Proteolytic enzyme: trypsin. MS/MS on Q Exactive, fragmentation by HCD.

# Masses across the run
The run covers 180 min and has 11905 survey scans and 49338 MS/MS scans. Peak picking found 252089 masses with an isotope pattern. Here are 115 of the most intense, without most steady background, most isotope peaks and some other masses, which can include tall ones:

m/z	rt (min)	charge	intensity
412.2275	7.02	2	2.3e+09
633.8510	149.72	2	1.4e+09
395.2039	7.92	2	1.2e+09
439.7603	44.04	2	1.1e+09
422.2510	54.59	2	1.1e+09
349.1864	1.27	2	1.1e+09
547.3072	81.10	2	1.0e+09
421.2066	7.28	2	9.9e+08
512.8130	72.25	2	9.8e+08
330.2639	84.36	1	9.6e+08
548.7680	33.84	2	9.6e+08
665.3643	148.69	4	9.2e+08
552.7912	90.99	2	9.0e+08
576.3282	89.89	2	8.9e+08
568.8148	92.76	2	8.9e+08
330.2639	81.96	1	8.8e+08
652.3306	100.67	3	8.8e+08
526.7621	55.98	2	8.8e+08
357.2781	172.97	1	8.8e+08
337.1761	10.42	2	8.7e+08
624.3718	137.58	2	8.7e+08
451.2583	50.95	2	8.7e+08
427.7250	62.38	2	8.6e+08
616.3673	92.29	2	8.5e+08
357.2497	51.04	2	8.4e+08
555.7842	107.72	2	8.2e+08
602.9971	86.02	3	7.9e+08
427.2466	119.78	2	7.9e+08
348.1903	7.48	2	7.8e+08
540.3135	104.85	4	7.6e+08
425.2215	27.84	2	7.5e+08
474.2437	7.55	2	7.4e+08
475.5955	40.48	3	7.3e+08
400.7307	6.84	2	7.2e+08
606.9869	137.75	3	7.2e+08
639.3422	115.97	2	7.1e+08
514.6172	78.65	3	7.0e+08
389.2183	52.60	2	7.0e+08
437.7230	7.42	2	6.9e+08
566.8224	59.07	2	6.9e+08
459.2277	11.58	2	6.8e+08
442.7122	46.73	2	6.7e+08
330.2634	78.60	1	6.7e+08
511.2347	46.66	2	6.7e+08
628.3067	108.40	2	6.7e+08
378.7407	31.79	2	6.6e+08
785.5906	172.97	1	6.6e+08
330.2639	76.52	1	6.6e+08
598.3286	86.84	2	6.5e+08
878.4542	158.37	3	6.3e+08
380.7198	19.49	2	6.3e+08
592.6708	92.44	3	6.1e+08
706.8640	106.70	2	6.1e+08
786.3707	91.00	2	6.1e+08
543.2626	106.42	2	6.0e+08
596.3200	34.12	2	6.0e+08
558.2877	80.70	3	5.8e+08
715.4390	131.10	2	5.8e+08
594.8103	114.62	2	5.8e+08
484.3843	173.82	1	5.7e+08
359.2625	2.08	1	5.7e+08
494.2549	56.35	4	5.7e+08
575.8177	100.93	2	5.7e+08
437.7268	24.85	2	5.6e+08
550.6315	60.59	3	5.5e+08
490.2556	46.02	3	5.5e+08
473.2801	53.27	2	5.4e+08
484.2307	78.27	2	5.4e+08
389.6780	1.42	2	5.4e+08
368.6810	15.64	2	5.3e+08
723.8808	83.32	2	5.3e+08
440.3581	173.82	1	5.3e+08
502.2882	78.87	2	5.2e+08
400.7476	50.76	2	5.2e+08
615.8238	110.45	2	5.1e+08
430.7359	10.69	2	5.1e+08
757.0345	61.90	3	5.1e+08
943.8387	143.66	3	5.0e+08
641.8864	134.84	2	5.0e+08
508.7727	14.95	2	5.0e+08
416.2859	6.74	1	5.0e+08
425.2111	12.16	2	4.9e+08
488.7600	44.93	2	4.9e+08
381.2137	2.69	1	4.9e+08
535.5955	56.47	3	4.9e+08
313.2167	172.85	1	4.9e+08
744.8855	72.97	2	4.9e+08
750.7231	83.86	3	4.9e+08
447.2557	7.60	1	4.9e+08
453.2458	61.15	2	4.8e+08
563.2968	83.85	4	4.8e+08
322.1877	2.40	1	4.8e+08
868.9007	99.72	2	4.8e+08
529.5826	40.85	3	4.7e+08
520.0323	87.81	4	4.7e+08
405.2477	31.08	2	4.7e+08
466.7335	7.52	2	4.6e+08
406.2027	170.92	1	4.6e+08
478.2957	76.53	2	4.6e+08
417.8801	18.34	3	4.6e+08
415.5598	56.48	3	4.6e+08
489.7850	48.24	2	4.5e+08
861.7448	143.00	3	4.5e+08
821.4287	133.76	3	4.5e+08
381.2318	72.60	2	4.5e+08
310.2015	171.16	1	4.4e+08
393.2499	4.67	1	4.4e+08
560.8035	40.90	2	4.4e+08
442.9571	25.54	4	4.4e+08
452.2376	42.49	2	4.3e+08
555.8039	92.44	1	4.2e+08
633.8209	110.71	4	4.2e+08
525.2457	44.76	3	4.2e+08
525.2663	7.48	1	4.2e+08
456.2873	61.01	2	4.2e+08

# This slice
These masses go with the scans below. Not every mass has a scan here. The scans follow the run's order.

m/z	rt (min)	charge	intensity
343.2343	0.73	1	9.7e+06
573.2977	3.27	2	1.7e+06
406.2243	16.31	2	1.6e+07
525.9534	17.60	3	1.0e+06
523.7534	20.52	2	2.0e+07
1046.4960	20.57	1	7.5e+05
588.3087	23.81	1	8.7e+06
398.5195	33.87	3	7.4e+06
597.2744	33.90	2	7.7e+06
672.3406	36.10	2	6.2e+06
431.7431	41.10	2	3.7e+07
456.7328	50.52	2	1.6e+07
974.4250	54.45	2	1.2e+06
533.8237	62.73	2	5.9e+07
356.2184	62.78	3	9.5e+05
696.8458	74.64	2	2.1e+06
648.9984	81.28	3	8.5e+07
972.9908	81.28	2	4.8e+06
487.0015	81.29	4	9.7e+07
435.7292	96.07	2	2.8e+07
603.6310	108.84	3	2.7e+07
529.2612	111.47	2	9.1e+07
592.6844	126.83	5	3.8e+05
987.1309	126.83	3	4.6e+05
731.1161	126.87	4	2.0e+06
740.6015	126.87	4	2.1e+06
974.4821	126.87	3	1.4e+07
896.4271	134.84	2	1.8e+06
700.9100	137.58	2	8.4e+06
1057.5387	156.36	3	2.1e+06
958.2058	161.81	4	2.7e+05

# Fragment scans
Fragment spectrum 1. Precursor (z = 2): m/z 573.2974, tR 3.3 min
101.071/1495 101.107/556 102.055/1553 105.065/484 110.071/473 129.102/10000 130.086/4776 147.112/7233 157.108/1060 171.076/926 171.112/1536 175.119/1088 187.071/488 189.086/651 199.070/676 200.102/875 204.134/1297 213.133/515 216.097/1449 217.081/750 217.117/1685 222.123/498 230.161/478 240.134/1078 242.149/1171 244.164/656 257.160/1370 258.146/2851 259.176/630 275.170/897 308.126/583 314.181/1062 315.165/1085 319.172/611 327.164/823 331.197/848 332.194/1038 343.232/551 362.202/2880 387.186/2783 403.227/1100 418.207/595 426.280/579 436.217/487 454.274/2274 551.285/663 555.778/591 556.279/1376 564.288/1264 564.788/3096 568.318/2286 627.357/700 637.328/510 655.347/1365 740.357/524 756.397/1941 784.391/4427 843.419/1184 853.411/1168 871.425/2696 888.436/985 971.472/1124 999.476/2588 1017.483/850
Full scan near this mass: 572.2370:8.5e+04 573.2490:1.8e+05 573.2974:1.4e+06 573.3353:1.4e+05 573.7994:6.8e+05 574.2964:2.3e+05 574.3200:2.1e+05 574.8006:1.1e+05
Best hit: RTPVNSESQK (99%)
Annotated peaks: imm(Q) at 101.071, imm(K) at 101.107, imm(E) at 102.055, y1-H2O at 129.102, y1-NH3 at 130.086, y1 at 147.112, SE-CO internal at 189.086, SE-H2O internal at 199.070, SQ internal at 216.097, SE internal at 217.081, a2 at 230.161, y2-H2O at 257.160, y2-NH3 at 258.146, y2 at 275.170, b6-H2O++ at 319.172, y3 at 362.202, y7-H2O++ at 387.186, a4 at 426.280, b8++ at 436.217, b4 at 454.274, b5-NH3 at 551.285, prec-H2O++ at 564.288, prec-NH3++ at 564.788, b5 at 568.318, a6 at 627.357, b6 at 655.347, a7 at 756.397, b7 at 784.391, b8-H2O at 853.411, b8 at 871.425, y8 at 888.436, y9-H2O at 971.472, b9 at 999.476

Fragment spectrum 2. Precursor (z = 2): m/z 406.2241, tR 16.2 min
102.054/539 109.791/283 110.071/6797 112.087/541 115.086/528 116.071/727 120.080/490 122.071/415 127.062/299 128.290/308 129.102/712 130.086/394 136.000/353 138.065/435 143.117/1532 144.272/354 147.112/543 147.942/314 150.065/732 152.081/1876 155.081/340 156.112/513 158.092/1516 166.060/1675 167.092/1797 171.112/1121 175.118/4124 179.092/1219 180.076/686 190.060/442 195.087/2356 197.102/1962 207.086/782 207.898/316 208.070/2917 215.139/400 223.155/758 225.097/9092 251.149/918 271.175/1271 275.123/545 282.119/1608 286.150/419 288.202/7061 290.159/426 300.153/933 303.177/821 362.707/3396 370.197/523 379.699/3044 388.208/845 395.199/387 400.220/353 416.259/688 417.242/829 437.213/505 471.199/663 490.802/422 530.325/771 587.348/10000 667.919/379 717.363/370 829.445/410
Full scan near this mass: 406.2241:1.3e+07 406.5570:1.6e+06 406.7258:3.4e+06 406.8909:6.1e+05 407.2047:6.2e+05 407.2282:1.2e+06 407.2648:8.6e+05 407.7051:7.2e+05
Best hit: SHGIEIR (99%)
Annotated peaks: imm(E) at 102.054, imm(H) at 110.071, imm(R-NH3) at 112.087, GI-CO internal at 143.117, y1-NH3 at 158.092, HG-CO internal at 167.092, GI internal at 171.112, y1 at 175.118, HG internal at 195.087, a2 at 197.102, b2-H2O at 207.086, b2 at 225.097, y2-NH3 at 271.175, b3 at 282.119, y2 at 288.202, GIE internal at 300.153, y6++ at 362.707, b4 at 395.199, y3-NH3 at 400.220, y3 at 417.242, HGIE internal at 437.213, y4 at 530.325, y5 at 587.348

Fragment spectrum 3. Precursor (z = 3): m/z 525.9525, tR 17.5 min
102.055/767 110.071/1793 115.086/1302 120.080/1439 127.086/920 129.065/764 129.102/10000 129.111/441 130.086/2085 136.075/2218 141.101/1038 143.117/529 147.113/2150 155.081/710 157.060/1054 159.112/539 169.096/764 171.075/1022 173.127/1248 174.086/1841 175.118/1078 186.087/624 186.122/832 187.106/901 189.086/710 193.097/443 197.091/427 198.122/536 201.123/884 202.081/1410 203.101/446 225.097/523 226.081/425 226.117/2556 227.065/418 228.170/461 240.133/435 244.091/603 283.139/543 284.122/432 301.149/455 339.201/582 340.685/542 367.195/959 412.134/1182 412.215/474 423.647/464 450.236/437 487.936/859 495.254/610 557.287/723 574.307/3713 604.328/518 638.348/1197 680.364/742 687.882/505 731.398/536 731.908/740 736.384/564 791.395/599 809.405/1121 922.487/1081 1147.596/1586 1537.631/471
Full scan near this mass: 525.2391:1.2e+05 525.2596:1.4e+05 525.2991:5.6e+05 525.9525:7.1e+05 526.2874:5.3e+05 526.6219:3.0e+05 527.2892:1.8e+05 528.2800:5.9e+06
Best hit: NSVKPQLEK(cam)QGYK (90%)
Annotated peaks: imm(E) at 102.055, y1-H2O at 129.102, y1-NH3 at 130.086, imm(Y) at 136.075, y1 at 147.113, a2 at 174.086, b2 at 202.081, b3-H2O at 283.139, b3-NH3 at 284.122, b3 at 301.149, PQL internal at 339.201, y5++ at 340.685, y3 at 367.195, b4-NH3 at 412.215, y12+++ at 487.936, y4 at 495.254, y9++ at 574.307, y10++ at 638.348, y5 at 680.364, y11++ at 687.882, y12++ at 731.398, y6-H2O at 791.395, y6 at 809.405, y7 at 922.487, y9 at 1147.596

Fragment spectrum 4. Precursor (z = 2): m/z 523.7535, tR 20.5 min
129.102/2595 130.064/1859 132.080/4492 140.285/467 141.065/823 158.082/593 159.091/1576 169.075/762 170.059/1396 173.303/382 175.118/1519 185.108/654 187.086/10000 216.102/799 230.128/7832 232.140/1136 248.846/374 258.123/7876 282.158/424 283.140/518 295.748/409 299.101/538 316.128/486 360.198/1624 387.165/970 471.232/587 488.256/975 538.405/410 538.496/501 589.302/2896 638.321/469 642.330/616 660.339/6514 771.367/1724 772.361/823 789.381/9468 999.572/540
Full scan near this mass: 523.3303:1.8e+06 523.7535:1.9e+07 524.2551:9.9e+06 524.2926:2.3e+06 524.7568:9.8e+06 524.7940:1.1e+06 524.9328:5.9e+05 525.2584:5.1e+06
Best hit: AWEATQQGR (99%)
Annotated peaks: imm(W) at 159.091, y1 at 175.118, a2 at 230.128, y2 at 232.140, b2 at 258.123, WE internal at 316.128, y3 at 360.198, b3 at 387.165, y4-NH3 at 471.232, y4 at 488.256, y5 at 589.302, y6-H2O at 642.330, y6 at 660.339, y7-H2O at 771.367, y7-NH3 at 772.361, y7 at 789.381

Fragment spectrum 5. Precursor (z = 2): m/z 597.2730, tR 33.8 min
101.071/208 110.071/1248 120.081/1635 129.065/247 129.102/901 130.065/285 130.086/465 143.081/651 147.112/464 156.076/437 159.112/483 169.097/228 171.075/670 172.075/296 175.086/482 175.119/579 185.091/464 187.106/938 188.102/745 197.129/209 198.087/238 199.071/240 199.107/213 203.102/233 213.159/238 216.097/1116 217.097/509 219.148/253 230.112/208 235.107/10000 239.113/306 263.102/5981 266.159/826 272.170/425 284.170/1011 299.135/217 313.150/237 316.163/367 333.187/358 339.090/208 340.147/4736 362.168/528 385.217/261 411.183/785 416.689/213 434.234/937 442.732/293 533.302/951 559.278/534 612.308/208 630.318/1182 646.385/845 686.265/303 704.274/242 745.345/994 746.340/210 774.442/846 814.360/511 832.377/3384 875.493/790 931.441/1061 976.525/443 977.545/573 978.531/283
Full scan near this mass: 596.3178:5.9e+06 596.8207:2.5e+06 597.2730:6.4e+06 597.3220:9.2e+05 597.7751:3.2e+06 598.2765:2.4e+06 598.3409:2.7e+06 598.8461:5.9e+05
Best hit: DFVSDASSTHK (99%)
Annotated peaks: imm(H) at 110.071, imm(F) at 120.081, y1-H2O at 129.102, y1-NH3 at 130.086, y1 at 147.112, VS-CO internal at 159.112, VS-H2O internal at 169.097, VS internal at 187.106, a2 at 235.107, TH internal at 239.113, b2 at 263.102, y2-H2O at 266.159, y2 at 284.170, b3 at 362.168, y3 at 385.217, y8++ at 416.689, y5 at 559.278, y6-H2O at 612.308, y6 at 630.318, y7 at 745.345, y8-H2O at 814.360, y8 at 832.377, y9 at 931.441
Probable second peptide in the scan: NTTTQLVTGTR (2+), giving y1 at 175.119, b2 at 216.097, y3 at 333.187, y4 at 434.234, y5 at 533.302, y6 at 646.385, y7 at 774.442, y8 at 875.493

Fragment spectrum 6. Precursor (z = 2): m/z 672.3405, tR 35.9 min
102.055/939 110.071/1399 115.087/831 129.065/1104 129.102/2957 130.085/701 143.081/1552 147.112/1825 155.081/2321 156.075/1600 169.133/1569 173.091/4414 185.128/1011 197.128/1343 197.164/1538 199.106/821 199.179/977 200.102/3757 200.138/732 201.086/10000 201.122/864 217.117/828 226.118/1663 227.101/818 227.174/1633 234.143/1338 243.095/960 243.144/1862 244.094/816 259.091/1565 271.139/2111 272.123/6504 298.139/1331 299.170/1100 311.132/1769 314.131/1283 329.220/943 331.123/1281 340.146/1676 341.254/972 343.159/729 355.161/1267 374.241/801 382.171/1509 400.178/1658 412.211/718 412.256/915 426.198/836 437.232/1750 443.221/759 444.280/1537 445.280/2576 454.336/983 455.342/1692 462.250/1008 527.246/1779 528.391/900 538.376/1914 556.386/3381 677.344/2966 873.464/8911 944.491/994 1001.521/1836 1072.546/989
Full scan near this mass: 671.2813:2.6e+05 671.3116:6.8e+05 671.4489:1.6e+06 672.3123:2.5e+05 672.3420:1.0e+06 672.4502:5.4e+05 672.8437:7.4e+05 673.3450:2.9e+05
Best hit: AEAAGAPVSQDLSK (99%)
Annotated peaks: imm(E) at 102.055, AA-CO internal at 115.087, AG internal at 129.065, y1-H2O at 129.102, y1-NH3 at 130.085, AA internal at 143.081, y1 at 147.112, PV-CO internal at 169.133, a2 at 173.091, PV internal at 197.128, AAG internal at 200.102, b2 at 201.086, LS internal at 201.122, y2-NH3 at 217.117, GAP internal at 226.118, y2 at 234.143, QD internal at 244.094, AAGA internal at 271.139, b3 at 272.123, y3-H2O at 329.220, SQD internal at 331.123, b4 at 343.159, b5-H2O at 382.171, b5 at 400.178, y8++ at 437.232, y4 at 462.250, PVSQD internal at 527.246, y6 at 677.344, y8 at 873.464, y9 at 944.491, y10 at 1001.521, y11 at 1072.546

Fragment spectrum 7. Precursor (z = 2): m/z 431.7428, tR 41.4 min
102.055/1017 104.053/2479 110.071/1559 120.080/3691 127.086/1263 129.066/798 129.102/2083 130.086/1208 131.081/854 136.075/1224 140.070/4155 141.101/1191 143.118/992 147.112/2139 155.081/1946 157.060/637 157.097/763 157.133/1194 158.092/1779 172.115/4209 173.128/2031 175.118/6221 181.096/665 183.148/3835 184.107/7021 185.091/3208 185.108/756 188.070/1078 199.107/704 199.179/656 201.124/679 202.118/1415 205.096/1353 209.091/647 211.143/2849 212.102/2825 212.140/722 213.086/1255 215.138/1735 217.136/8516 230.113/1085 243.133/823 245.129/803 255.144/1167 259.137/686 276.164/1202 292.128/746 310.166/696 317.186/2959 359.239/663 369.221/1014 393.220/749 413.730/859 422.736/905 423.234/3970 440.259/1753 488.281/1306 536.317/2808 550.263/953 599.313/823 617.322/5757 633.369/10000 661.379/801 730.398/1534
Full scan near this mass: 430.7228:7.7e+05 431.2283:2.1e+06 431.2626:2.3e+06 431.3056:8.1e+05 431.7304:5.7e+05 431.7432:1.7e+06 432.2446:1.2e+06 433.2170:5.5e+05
Best hit: QTPLFTR (99%)
Annotated peaks: imm(F) at 120.080, y1-NH3 at 158.092, y1 at 175.118, a2 at 202.118, b2-H2O at 212.102, b2-NH3 at 213.086, b2 at 230.113, y2-NH3 at 259.137, y2 at 276.164, y5++ at 317.186, prec-H2O++ at 422.736, y3 at 423.234, y4 at 536.317, y5 at 633.369

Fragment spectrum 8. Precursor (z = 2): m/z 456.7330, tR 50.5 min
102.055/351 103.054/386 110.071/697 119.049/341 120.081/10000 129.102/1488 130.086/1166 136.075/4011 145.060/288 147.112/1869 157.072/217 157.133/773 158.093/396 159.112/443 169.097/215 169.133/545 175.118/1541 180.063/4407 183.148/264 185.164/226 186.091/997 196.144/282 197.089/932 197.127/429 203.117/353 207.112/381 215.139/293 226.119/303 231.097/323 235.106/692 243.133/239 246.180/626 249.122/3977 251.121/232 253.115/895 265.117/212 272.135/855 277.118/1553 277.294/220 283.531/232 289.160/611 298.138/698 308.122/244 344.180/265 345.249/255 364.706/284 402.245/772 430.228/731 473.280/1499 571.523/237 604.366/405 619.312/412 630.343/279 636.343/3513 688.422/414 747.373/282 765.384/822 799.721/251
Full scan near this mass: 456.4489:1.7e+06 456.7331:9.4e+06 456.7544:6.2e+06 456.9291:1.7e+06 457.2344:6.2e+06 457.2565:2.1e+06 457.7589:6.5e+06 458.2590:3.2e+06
Best hit: FEYAINR (99%)
Annotated peaks: imm(E) at 102.055, imm(F) at 120.081, imm(Y) at 136.075, y1-NH3 at 158.093, y1 at 175.118, YA-CO internal at 207.112, YA internal at 235.106, a2 at 249.122, y2-NH3 at 272.135, b2 at 277.118, y2 at 289.160, y3 at 402.245, y4 at 473.280, y5-NH3 at 619.312, y5 at 636.343, y6-H2O at 747.373, y6 at 765.384

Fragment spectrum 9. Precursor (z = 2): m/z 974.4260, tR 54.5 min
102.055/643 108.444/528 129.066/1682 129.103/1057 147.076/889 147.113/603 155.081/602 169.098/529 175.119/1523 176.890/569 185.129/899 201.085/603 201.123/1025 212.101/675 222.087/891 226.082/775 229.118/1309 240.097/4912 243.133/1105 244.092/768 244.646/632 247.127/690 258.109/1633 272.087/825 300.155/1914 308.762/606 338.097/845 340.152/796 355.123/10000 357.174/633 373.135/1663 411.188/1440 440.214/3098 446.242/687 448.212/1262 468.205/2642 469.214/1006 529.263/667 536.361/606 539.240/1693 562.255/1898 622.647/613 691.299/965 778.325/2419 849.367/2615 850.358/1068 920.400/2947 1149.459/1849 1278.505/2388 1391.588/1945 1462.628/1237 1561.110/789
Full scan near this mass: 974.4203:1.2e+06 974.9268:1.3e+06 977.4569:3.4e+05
Best hit: EQDLALENDAASENGSER (99%)
Annotated peaks: a1 at 102.055, y1 at 175.119, LA internal at 185.129, DL-CO internal at 201.123, DL internal at 229.118, b2-H2O at 240.097, LE internal at 243.133, QD internal at 244.092, b2 at 258.109, DLA internal at 300.155, b3-H2O at 355.123, QDL internal at 357.174, b3 at 373.135, y4 at 448.212, b4-H2O at 468.205, b5-H2O at 539.240, y5 at 562.255, y6 at 691.299, y7 at 778.325, y8 at 849.367, y9 at 920.400, y11 at 1149.459, y12 at 1278.505, y13 at 1391.588, y14 at 1462.628

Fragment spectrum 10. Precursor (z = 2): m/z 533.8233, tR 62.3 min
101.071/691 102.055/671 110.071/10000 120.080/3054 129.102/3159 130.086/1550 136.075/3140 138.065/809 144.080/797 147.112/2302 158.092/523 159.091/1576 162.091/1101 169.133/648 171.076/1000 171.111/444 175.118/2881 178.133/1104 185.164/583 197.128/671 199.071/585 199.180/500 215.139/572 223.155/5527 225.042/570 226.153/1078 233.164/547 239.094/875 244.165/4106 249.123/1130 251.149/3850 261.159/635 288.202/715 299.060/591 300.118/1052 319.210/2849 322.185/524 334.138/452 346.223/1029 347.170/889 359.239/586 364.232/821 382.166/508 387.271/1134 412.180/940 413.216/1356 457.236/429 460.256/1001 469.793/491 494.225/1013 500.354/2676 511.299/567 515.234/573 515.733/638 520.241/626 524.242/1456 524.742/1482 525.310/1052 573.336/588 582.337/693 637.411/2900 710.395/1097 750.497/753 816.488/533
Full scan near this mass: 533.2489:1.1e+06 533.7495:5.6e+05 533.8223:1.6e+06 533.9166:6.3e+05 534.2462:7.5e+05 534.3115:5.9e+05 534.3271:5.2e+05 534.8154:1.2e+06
Best hit: HIIFAQIPK (99%)
Annotated peaks: imm(Q) at 101.071, imm(H) at 110.071, imm(F) at 120.080, y1-H2O at 129.102, y1-NH3 at 130.086, y1 at 147.112, a2 at 223.155, y2-H2O at 226.153, IF-CO internal at 233.164, y2 at 244.165, b2 at 251.149, IF internal at 261.159, b3-H2O at 346.223, FAQ internal at 347.170, b3 at 364.232, IFAQ internal at 460.256, b4 at 511.299, prec-NH3++ at 525.310, b5 at 582.337, b6 at 710.395, y7 at 816.488

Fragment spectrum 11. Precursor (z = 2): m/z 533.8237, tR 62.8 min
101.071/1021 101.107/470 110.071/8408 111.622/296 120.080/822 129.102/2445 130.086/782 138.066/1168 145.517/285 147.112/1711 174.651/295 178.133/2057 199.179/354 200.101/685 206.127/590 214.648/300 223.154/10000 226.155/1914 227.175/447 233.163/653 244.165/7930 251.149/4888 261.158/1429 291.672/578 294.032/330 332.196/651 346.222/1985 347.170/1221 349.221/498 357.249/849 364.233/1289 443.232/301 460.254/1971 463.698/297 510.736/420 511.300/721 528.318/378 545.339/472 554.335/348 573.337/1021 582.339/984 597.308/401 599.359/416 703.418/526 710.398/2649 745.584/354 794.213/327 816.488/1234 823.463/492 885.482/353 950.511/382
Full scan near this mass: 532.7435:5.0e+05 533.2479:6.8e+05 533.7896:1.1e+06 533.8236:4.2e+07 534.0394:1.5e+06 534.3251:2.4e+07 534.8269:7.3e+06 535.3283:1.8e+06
The same precursor as scan 10. The peaks in common include that scan's b2, b3, b4, b5, b6, y1, y2 and y7.
Best hit: HIIFAQIPK (99%)
Annotated peaks: imm(Q) at 101.071, imm(K) at 101.107, imm(H) at 110.071, imm(F) at 120.080, y1-H2O at 129.102, y1-NH3 at 130.086, y1 at 147.112, II-CO internal at 199.179, AQ internal at 200.101, a2 at 223.154, y2-H2O at 226.155, II internal at 227.175, IF-CO internal at 233.163, y2 at 244.165, b2 at 251.149, IF internal at 261.158, b5++ at 291.672, IFA internal at 332.196, b3-H2O at 346.222, FAQ internal at 347.170, y3 at 357.249, b3 at 364.233, IFAQ internal at 460.254, b4 at 511.300, b5 at 582.339, y6 at 703.418, b6 at 710.398, y7 at 816.488

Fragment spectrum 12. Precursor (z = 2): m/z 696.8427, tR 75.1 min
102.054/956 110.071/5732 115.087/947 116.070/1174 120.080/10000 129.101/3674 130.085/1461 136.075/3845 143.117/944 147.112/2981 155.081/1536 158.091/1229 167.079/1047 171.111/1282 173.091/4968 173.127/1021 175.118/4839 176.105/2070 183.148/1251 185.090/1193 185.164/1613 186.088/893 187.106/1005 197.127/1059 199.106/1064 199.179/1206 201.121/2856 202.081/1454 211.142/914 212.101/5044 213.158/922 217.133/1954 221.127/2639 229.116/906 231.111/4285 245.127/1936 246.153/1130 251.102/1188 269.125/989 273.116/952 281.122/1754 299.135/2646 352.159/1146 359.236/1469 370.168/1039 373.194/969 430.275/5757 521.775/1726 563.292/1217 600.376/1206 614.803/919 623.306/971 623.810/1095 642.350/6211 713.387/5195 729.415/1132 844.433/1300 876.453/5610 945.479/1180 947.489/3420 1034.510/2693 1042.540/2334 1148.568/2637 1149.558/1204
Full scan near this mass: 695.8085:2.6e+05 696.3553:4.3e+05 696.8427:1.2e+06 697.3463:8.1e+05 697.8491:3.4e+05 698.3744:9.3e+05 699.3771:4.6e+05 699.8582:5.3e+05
Best hit: FPNSAYAPDAALR (90%)
Annotated peaks: imm(F) at 120.080, imm(Y) at 136.075, y1-NH3 at 158.091, y1 at 175.118, NS internal at 202.081, PN internal at 212.101, a2 at 217.133, b2 at 245.127, NSA internal at 273.116, PNS-H2O internal at 281.122, PNS internal at 299.135, y3 at 359.236, PNSA internal at 370.168, y4 at 430.275, y12-NH3++ at 614.803, y12++ at 623.306, y12++ isotope at 623.810, y6 at 642.350, y7 at 713.387, y8 at 876.453, y9 at 947.489, y10 at 1034.510, y11 at 1148.568

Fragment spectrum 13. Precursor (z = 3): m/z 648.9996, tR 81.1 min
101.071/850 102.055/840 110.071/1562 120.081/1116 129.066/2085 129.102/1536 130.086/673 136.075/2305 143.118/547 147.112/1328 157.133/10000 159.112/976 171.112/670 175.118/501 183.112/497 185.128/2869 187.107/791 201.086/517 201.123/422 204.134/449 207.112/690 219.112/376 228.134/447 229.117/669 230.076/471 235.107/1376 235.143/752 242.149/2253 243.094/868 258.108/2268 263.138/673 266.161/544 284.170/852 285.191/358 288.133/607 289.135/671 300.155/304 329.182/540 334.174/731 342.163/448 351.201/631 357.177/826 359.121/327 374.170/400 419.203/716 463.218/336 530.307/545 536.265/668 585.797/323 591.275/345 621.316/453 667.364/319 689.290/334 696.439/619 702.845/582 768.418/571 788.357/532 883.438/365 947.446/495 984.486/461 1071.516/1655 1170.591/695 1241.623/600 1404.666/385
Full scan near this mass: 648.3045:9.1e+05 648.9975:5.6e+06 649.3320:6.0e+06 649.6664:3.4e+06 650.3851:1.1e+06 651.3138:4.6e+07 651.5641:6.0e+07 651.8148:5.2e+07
Best hit: ALGAEVYAVSTDTHFVHK (99%)
Annotated peaks: GA-CO internal at 101.071, imm(E) at 102.055, imm(H) at 110.071, imm(F) at 120.081, GA internal at 129.066, y1-H2O at 129.102, y1-NH3 at 130.086, imm(Y) at 136.075, LG-CO internal at 143.118, y1 at 147.112, a2 at 157.133, VS-CO internal at 159.112, LG internal at 171.112, b2 at 185.128, VS internal at 187.107, AE internal at 201.086, EV-CO internal at 201.123, YA-CO internal at 207.112, EV internal at 229.117, YA internal at 235.107, VY-CO internal at 235.143, b3 at 242.149, GAE internal at 258.108, VY internal at 263.138, y2-H2O at 266.161, y2 at 284.170, AEV internal at 300.155, VYA internal at 334.174, GAEV internal at 357.177, AEVY internal at 463.218, y4 at 530.307, y9++ at 536.265, y10++ at 585.797, y11++ at 621.316, y5 at 667.364, y12++ at 702.845, y6 at 768.418, y7 at 883.438, y8 at 984.486, y9 at 1071.516, y10 at 1170.591, y11 at 1241.623

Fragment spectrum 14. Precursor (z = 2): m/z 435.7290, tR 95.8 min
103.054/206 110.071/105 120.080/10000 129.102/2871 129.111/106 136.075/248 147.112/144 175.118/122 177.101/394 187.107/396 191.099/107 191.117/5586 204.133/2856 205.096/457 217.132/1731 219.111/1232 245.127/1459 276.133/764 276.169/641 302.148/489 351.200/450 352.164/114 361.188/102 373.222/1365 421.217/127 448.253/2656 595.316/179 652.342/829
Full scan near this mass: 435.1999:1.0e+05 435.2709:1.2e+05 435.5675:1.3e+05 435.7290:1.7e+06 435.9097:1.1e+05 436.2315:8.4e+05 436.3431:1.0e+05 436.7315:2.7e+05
Best hit: AFGFPFKG (99%)
Annotated peaks: imm(F) at 120.080, FG-CO internal at 177.101, y2-NH3 at 187.107, a2 at 191.117, y2 at 204.133, FG internal at 205.096, FP-CO internal at 217.132, b2 at 219.111, FP internal at 245.127, b3 at 276.133, FK internal at 276.169, GFP internal at 302.148, y3 at 351.200, FGF internal at 352.164, PFK internal at 373.222, y4 at 448.253, y5 at 595.316, y6 at 652.342

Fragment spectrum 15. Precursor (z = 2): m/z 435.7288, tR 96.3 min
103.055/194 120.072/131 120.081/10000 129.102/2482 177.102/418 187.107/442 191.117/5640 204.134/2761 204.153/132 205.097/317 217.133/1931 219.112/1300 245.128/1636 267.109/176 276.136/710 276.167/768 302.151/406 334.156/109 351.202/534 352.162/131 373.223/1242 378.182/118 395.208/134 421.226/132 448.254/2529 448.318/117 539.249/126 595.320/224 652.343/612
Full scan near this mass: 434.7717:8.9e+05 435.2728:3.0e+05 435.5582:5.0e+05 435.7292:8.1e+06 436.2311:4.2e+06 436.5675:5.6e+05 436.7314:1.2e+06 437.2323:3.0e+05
Same precursor as scan 14. Shared peaks include that scan's b2, b3, y2, y3, y4, y5 and y6.
Best hit: AFGFPFKG (99%)
Annotated peaks: imm(F) at 120.081, FG-CO internal at 177.102, y2-NH3 at 187.107, a2 at 191.117, y2 at 204.134, FG internal at 205.097, FP-CO internal at 217.133, b2 at 219.112, FP internal at 245.128, b3 at 276.136, GFP internal at 302.151, y3 at 351.202, FGF internal at 352.162, PFK internal at 373.223, y4 at 448.254, y5 at 595.320, y6 at 652.343

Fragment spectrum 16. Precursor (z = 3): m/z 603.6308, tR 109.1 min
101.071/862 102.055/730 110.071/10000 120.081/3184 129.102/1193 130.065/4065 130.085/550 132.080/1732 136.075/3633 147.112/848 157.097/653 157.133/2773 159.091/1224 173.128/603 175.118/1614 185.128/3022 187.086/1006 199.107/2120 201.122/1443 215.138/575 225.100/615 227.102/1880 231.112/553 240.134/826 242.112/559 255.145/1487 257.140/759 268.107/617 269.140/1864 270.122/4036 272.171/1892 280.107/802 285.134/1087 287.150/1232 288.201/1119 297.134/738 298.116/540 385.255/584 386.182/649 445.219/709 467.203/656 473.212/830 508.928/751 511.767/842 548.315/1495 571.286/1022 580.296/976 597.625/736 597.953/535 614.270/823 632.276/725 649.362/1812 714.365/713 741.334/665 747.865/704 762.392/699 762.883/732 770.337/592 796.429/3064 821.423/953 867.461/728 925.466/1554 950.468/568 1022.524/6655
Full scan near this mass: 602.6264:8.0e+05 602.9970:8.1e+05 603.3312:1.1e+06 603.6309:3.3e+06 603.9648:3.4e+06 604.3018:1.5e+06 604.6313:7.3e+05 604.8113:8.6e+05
Best hit: QWSTFHPEFTYLPR (99%)
Annotated peaks: a1 at 101.071, imm(E) at 102.055, imm(H) at 110.071, imm(F) at 120.081, imm(Y) at 136.075, imm(W) at 159.091, y1 at 175.118, PE-CO internal at 199.107, PE internal at 227.102, y2-NH3 at 255.145, FH-CO internal at 257.140, y2 at 272.171, FH internal at 285.134, a2 at 287.150, b2-H2O at 297.134, b2-NH3 at 298.116, y3 at 385.255, TFH internal at 386.182, STFH internal at 473.212, y8++ at 511.767, y4 at 548.315, y9-H2O++ at 571.286, y9++ at 580.296, prec-H2O+++ at 597.625, prec-NH3+++ at 597.953, b5-H2O at 632.276, y5 at 649.362, y12++ at 747.865, y6 at 796.429, y7 at 925.466, y8 at 1022.524

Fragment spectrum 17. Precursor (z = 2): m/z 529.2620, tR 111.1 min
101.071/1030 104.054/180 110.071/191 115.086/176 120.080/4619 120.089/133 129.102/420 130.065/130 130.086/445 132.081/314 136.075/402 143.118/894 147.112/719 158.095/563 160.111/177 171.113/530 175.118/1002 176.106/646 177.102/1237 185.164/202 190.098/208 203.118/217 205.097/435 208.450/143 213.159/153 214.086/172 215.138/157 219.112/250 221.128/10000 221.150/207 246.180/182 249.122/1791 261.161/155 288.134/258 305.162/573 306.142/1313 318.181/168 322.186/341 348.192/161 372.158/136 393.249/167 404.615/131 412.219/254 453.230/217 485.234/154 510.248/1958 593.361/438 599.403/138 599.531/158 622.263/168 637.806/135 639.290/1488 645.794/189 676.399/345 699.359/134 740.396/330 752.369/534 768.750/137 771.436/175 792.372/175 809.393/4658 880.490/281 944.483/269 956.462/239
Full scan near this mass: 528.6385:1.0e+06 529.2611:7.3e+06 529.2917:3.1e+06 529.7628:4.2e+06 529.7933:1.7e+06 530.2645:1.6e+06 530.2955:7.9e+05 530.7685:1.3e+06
Best hit: TFGLEGMFR (99%)
Annotated peaks: imm(M) at 104.054, imm(F) at 120.080, y1 at 175.118, FG-CO internal at 177.102, FG internal at 205.097, a2 at 221.128, b2 at 249.122, b3-H2O at 288.134, y2-NH3 at 305.162, b3 at 306.142, y2 at 322.186, y3 at 453.230, y4 at 510.248, y5-NH3 at 622.263, y5 at 639.290, y6 at 752.369, y7-NH3 at 792.372, y7 at 809.393, y8 at 956.462
Probable second peptide in the scan: LGFM(ox)SLFVK (2+), giving y1 at 147.112, b2 at 171.113, y2 at 246.180, b3 at 318.181, y3 at 393.249, y5 at 593.361, y6 at 740.396, y8 at 944.483

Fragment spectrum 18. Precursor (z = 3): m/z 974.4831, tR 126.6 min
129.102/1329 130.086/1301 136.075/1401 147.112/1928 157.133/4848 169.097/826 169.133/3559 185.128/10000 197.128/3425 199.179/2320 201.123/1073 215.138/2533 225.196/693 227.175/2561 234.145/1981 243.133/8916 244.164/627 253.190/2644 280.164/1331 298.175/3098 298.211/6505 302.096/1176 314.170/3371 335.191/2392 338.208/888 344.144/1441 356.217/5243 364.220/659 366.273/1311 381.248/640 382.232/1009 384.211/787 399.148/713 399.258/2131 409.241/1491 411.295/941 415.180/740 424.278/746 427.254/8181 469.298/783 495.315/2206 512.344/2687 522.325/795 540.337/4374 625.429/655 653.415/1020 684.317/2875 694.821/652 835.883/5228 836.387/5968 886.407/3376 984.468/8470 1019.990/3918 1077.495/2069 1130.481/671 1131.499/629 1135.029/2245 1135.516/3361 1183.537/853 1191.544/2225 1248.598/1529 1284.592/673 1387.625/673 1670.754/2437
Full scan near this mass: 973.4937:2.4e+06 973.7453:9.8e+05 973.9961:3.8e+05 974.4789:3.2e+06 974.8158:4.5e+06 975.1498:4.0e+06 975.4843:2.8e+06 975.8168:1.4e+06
Best hit: ALLELLDDAPVTPGETRPAYDGYETSK (99%)
Annotated peaks: y1-H2O at 129.102, y1-NH3 at 130.086, imm(Y) at 136.075, y1 at 147.112, a2 at 157.133, AP internal at 169.097, PV-CO internal at 169.133, b2 at 185.128, PV internal at 197.128, LL-CO internal at 199.179, VT internal at 201.123, LE-CO internal at 215.138, LL internal at 227.175, y2 at 234.145, LE internal at 243.133, PVT-H2O internal at 280.164, PVT internal at 298.175, b3 at 298.211, DDA internal at 302.096, y3 at 335.191, LLE-H2O internal at 338.208, LDD internal at 344.144, LLE internal at 356.217, DDAP internal at 399.148, a4 at 399.258, b4-H2O at 409.241, LDDA internal at 415.180, b4 at 427.254, LLEL internal at 469.298, a5 at 512.344, b5-H2O at 522.325, b5 at 540.337, a6 at 625.429, b6 at 653.415, y6 at 684.317, y15++ at 835.883, y15++ isotope at 836.387, y16++ at 886.407, y18++ at 984.468, y19++ at 1019.990, y20++ at 1077.495, y22++ at 1191.544, y15 at 1670.754

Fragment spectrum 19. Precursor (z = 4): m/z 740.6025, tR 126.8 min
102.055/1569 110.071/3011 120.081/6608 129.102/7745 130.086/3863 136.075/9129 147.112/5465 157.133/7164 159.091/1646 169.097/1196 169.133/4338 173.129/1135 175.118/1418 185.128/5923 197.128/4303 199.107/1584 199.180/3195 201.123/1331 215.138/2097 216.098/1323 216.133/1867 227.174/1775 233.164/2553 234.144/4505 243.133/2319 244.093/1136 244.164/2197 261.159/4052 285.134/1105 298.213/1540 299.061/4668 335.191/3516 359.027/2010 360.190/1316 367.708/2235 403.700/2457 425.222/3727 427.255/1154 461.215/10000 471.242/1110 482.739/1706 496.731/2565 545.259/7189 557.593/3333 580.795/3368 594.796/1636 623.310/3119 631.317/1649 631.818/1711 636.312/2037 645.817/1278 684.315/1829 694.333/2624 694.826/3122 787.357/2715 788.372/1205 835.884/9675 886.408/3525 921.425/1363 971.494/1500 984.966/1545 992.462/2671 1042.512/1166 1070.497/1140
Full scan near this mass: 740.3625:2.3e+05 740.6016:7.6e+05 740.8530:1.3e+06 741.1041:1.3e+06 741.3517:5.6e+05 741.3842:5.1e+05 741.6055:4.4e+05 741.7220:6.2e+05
Compared with scan 18, this peptide measures about 37.95 Da heavier. Shared peaks include scan 18's b3, b4, y1, y2, y3, y6, y15++ and y16++.
Best hit: ALLELLDDAPVTPGETRPAYDGYETSK, carrying a calcium ion in place of two protons (+37.947 Da) at an undetermined site (90%)
Annotated peaks: imm(E) at 102.055, y1-H2O at 129.102, y1-NH3 at 130.086, imm(Y) at 136.075, y1 at 147.112, a2 at 157.133, b2 at 185.128, y2-H2O at 216.133, y2 at 234.144, b3 at 298.213, y3 at 335.191, b4 at 427.255, y15+++ at 557.593, y6 at 684.315, y12++ at 694.333, y14++ at 787.357, y15++ at 835.884, y16++ at 886.408, b8 at 921.425, b9 at 992.462

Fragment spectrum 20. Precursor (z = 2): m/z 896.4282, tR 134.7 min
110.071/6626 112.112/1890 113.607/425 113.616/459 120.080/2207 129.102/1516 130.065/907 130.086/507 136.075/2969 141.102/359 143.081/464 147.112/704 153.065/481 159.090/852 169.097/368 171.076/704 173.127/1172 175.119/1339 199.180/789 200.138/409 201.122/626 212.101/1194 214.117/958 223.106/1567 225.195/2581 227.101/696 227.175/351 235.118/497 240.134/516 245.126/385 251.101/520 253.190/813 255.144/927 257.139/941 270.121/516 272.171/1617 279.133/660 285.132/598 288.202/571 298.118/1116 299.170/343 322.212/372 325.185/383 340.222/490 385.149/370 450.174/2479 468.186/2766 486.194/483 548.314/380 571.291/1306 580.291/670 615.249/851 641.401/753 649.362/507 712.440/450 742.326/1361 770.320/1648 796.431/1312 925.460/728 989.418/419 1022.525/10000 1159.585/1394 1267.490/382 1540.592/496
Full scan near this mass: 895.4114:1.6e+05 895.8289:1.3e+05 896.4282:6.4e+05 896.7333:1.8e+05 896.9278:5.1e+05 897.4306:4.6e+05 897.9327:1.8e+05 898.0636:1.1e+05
Compared with scan 16, the neutral mass is about 17.03 Da lighter. Shared peaks include that scan's y1, y2, y4, y5, y6, y8 and y9++.
Best hit: (pyro)-QWSTFHPEFTYLPR (99%)
Annotated peaks: imm(H) at 110.071, imm(F) at 120.080, imm(Y) at 136.075, imm(W) at 159.090, y1 at 175.119, PE internal at 227.101, HP internal at 235.118, y2-NH3 at 255.144, FH-CO internal at 257.139, a2 at 270.121, y2 at 272.171, FH internal at 285.132, b2 at 298.118, b3 at 385.149, b4-H2O at 468.186, b4 at 486.194, y4 at 548.314, y9-H2O++ at 571.291, y9++ at 580.291, b5-H2O at 615.249, y5 at 649.362, a6 at 742.326, b6 at 770.320, y6 at 796.431, y8 at 1022.525, y9 at 1159.585

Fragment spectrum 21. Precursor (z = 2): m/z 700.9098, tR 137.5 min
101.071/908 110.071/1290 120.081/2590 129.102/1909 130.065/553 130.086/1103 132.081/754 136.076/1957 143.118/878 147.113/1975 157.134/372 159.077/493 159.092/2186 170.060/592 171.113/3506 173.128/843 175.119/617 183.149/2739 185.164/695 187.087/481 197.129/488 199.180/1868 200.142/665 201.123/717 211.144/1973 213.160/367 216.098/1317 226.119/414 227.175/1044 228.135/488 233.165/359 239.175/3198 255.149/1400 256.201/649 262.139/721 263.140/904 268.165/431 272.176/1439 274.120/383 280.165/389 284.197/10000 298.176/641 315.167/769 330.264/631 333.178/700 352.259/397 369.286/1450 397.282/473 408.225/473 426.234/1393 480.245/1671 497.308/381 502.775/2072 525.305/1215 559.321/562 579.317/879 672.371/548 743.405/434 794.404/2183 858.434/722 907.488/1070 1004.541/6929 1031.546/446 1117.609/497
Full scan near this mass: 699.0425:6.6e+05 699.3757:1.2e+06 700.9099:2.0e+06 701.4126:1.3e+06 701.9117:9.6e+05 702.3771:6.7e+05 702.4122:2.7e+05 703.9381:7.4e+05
Best hit: IGILPLSQVFADK (99%)
Annotated peaks: imm(Q) at 101.071, imm(F) at 120.081, y1-H2O at 129.102, y1-NH3 at 130.086, a2 at 143.118, y1 at 147.113, b2 at 171.113, LS-CO internal at 173.128, LP-CO internal at 183.149, IL-CO internal at 199.180, LS internal at 201.123, LP internal at 211.144, SQ internal at 216.098, IL internal at 227.175, QV internal at 228.135, a3 at 256.201, y2 at 262.139, PLS-H2O internal at 280.165, b3 at 284.197, PLS internal at 298.176, y3-H2O at 315.167, y3 at 333.178, a4 at 369.286, b4 at 397.282, PLSQ internal at 426.234, y4 at 480.245, y9++ at 502.775, PLSQV internal at 525.305, y10++ at 559.321, y5 at 579.317, PLSQVF internal at 672.371, y7 at 794.404, y8 at 907.488, y9 at 1004.541

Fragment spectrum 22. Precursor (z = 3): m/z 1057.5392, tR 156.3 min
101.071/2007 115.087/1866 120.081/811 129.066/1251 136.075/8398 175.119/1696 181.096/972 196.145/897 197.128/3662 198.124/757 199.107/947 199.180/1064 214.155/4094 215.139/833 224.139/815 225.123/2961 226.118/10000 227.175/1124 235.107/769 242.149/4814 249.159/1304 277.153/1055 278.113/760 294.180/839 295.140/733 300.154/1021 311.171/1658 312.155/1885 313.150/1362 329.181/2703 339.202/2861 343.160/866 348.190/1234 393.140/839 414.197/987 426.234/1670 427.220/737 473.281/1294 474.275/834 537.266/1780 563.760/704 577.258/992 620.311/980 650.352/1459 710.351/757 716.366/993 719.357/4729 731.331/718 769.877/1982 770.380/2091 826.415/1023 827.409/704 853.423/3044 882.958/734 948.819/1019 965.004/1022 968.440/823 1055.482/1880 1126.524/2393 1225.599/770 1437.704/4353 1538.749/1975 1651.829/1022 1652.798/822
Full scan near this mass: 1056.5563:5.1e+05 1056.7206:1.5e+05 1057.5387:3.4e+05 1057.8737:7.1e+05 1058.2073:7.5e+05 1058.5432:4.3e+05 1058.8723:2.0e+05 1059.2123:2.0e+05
Best hit: QLSPQLYNDLAYIITPTLASDHNEANIR (99%)
Annotated peaks: a1 at 101.071, imm(Y) at 136.075, y1 at 175.119, TP-H2O internal at 181.096, IT-H2O internal at 197.128, PQ-CO internal at 198.124, TP internal at 199.107, II-CO internal at 199.180, a2 at 214.155, IT internal at 215.139, b2-H2O at 224.139, b2-NH3 at 225.123, PQ internal at 226.118, II internal at 227.175, AY internal at 235.107, b2 at 242.149, LY-CO internal at 249.159, LY internal at 277.153, YN internal at 278.113, SPQ-H2O internal at 295.140, DLA internal at 300.154, b3-H2O at 311.171, b3-NH3 at 312.155, SPQ internal at 313.150, b3 at 329.181, PQL internal at 339.202, NDL internal at 343.160, LAY internal at 348.190, YND internal at 393.140, NDLA internal at 414.197, b4 at 426.234, y7++ at 427.220, y4 at 473.281, b5-NH3 at 537.266, y10++ at 563.760, y11++ at 620.311, b6-NH3 at 650.352, y13-H2O++ at 710.351, y6 at 716.366, y13++ at 719.357, PQLYND internal at 731.331, y14++ at 769.877, y14++ isotope at 770.380, y15++ at 826.415, y7 at 853.423, y16++ at 882.958, y8 at 968.440, y9 at 1055.482, y10 at 1126.524, b11-H2O at 1225.599, y13 at 1437.704, y14 at 1538.749, y15 at 1651.829

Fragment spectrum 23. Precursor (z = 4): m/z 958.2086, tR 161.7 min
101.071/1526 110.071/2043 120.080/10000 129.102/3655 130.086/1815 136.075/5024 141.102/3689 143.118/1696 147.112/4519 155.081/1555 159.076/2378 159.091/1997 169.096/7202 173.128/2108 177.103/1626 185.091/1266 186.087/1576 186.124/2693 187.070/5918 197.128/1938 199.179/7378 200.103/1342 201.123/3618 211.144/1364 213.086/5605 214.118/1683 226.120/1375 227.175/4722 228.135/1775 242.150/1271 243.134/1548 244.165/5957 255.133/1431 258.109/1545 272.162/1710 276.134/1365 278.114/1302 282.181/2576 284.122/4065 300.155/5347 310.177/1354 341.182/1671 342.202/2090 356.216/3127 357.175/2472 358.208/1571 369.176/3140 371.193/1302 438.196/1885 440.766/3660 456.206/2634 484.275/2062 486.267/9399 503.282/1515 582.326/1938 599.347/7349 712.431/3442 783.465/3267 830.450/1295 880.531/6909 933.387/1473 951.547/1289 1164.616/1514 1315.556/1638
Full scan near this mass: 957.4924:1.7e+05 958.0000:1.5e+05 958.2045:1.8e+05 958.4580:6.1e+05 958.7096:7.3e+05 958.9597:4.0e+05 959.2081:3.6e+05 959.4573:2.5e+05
Best hit: no peptide assigned

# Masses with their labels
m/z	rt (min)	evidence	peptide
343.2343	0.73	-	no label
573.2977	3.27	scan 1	RTPVNSESQK
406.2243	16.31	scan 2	SHGIEIR
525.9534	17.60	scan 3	NSVKPQLEK(cam)QGYK
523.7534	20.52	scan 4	AWEATQQGR
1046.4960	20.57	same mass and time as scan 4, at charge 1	AWEATQQGR
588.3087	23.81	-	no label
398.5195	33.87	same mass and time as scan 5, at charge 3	DFVSDASSTHK
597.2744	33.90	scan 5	DFVSDASSTHK
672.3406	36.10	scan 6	AEAAGAPVSQDLSK
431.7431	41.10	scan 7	QTPLFTR
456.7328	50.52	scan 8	FEYAINR
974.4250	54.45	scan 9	EQDLALENDAASENGSER
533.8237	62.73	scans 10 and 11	HIIFAQIPK
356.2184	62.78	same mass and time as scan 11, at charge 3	HIIFAQIPK
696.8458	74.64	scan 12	FPNSAYAPDAALR
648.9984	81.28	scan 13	ALGAEVYAVSTDTHFVHK
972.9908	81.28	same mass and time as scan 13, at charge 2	ALGAEVYAVSTDTHFVHK
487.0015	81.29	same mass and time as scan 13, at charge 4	ALGAEVYAVSTDTHFVHK
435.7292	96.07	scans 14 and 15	AFGFPFKG
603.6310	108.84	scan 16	QWSTFHPEFTYLPR
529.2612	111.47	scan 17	TFGLEGMFR
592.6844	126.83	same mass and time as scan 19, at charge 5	ALLELLDDAPVTPGETRPAYDGYETSK with a calcium ion in place of two protons (+37.947 Da) (unlocalised)
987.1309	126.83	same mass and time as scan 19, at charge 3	ALLELLDDAPVTPGETRPAYDGYETSK, carrying a calcium ion in place of two protons (+37.947 Da) at an undetermined site
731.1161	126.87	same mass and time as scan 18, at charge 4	ALLELLDDAPVTPGETRPAYDGYETSK
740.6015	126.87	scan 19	ALLELLDDAPVTPGETRPAYDGYETSK with a calcium ion in place of two protons (+37.947 Da); the site is not settled
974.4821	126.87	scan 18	ALLELLDDAPVTPGETRPAYDGYETSK
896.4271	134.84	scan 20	(pyro)-QWSTFHPEFTYLPR
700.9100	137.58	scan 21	IGILPLSQVFADK
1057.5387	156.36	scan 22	QLSPQLYNDLAYIITPTLASDHNEANIR
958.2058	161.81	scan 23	no label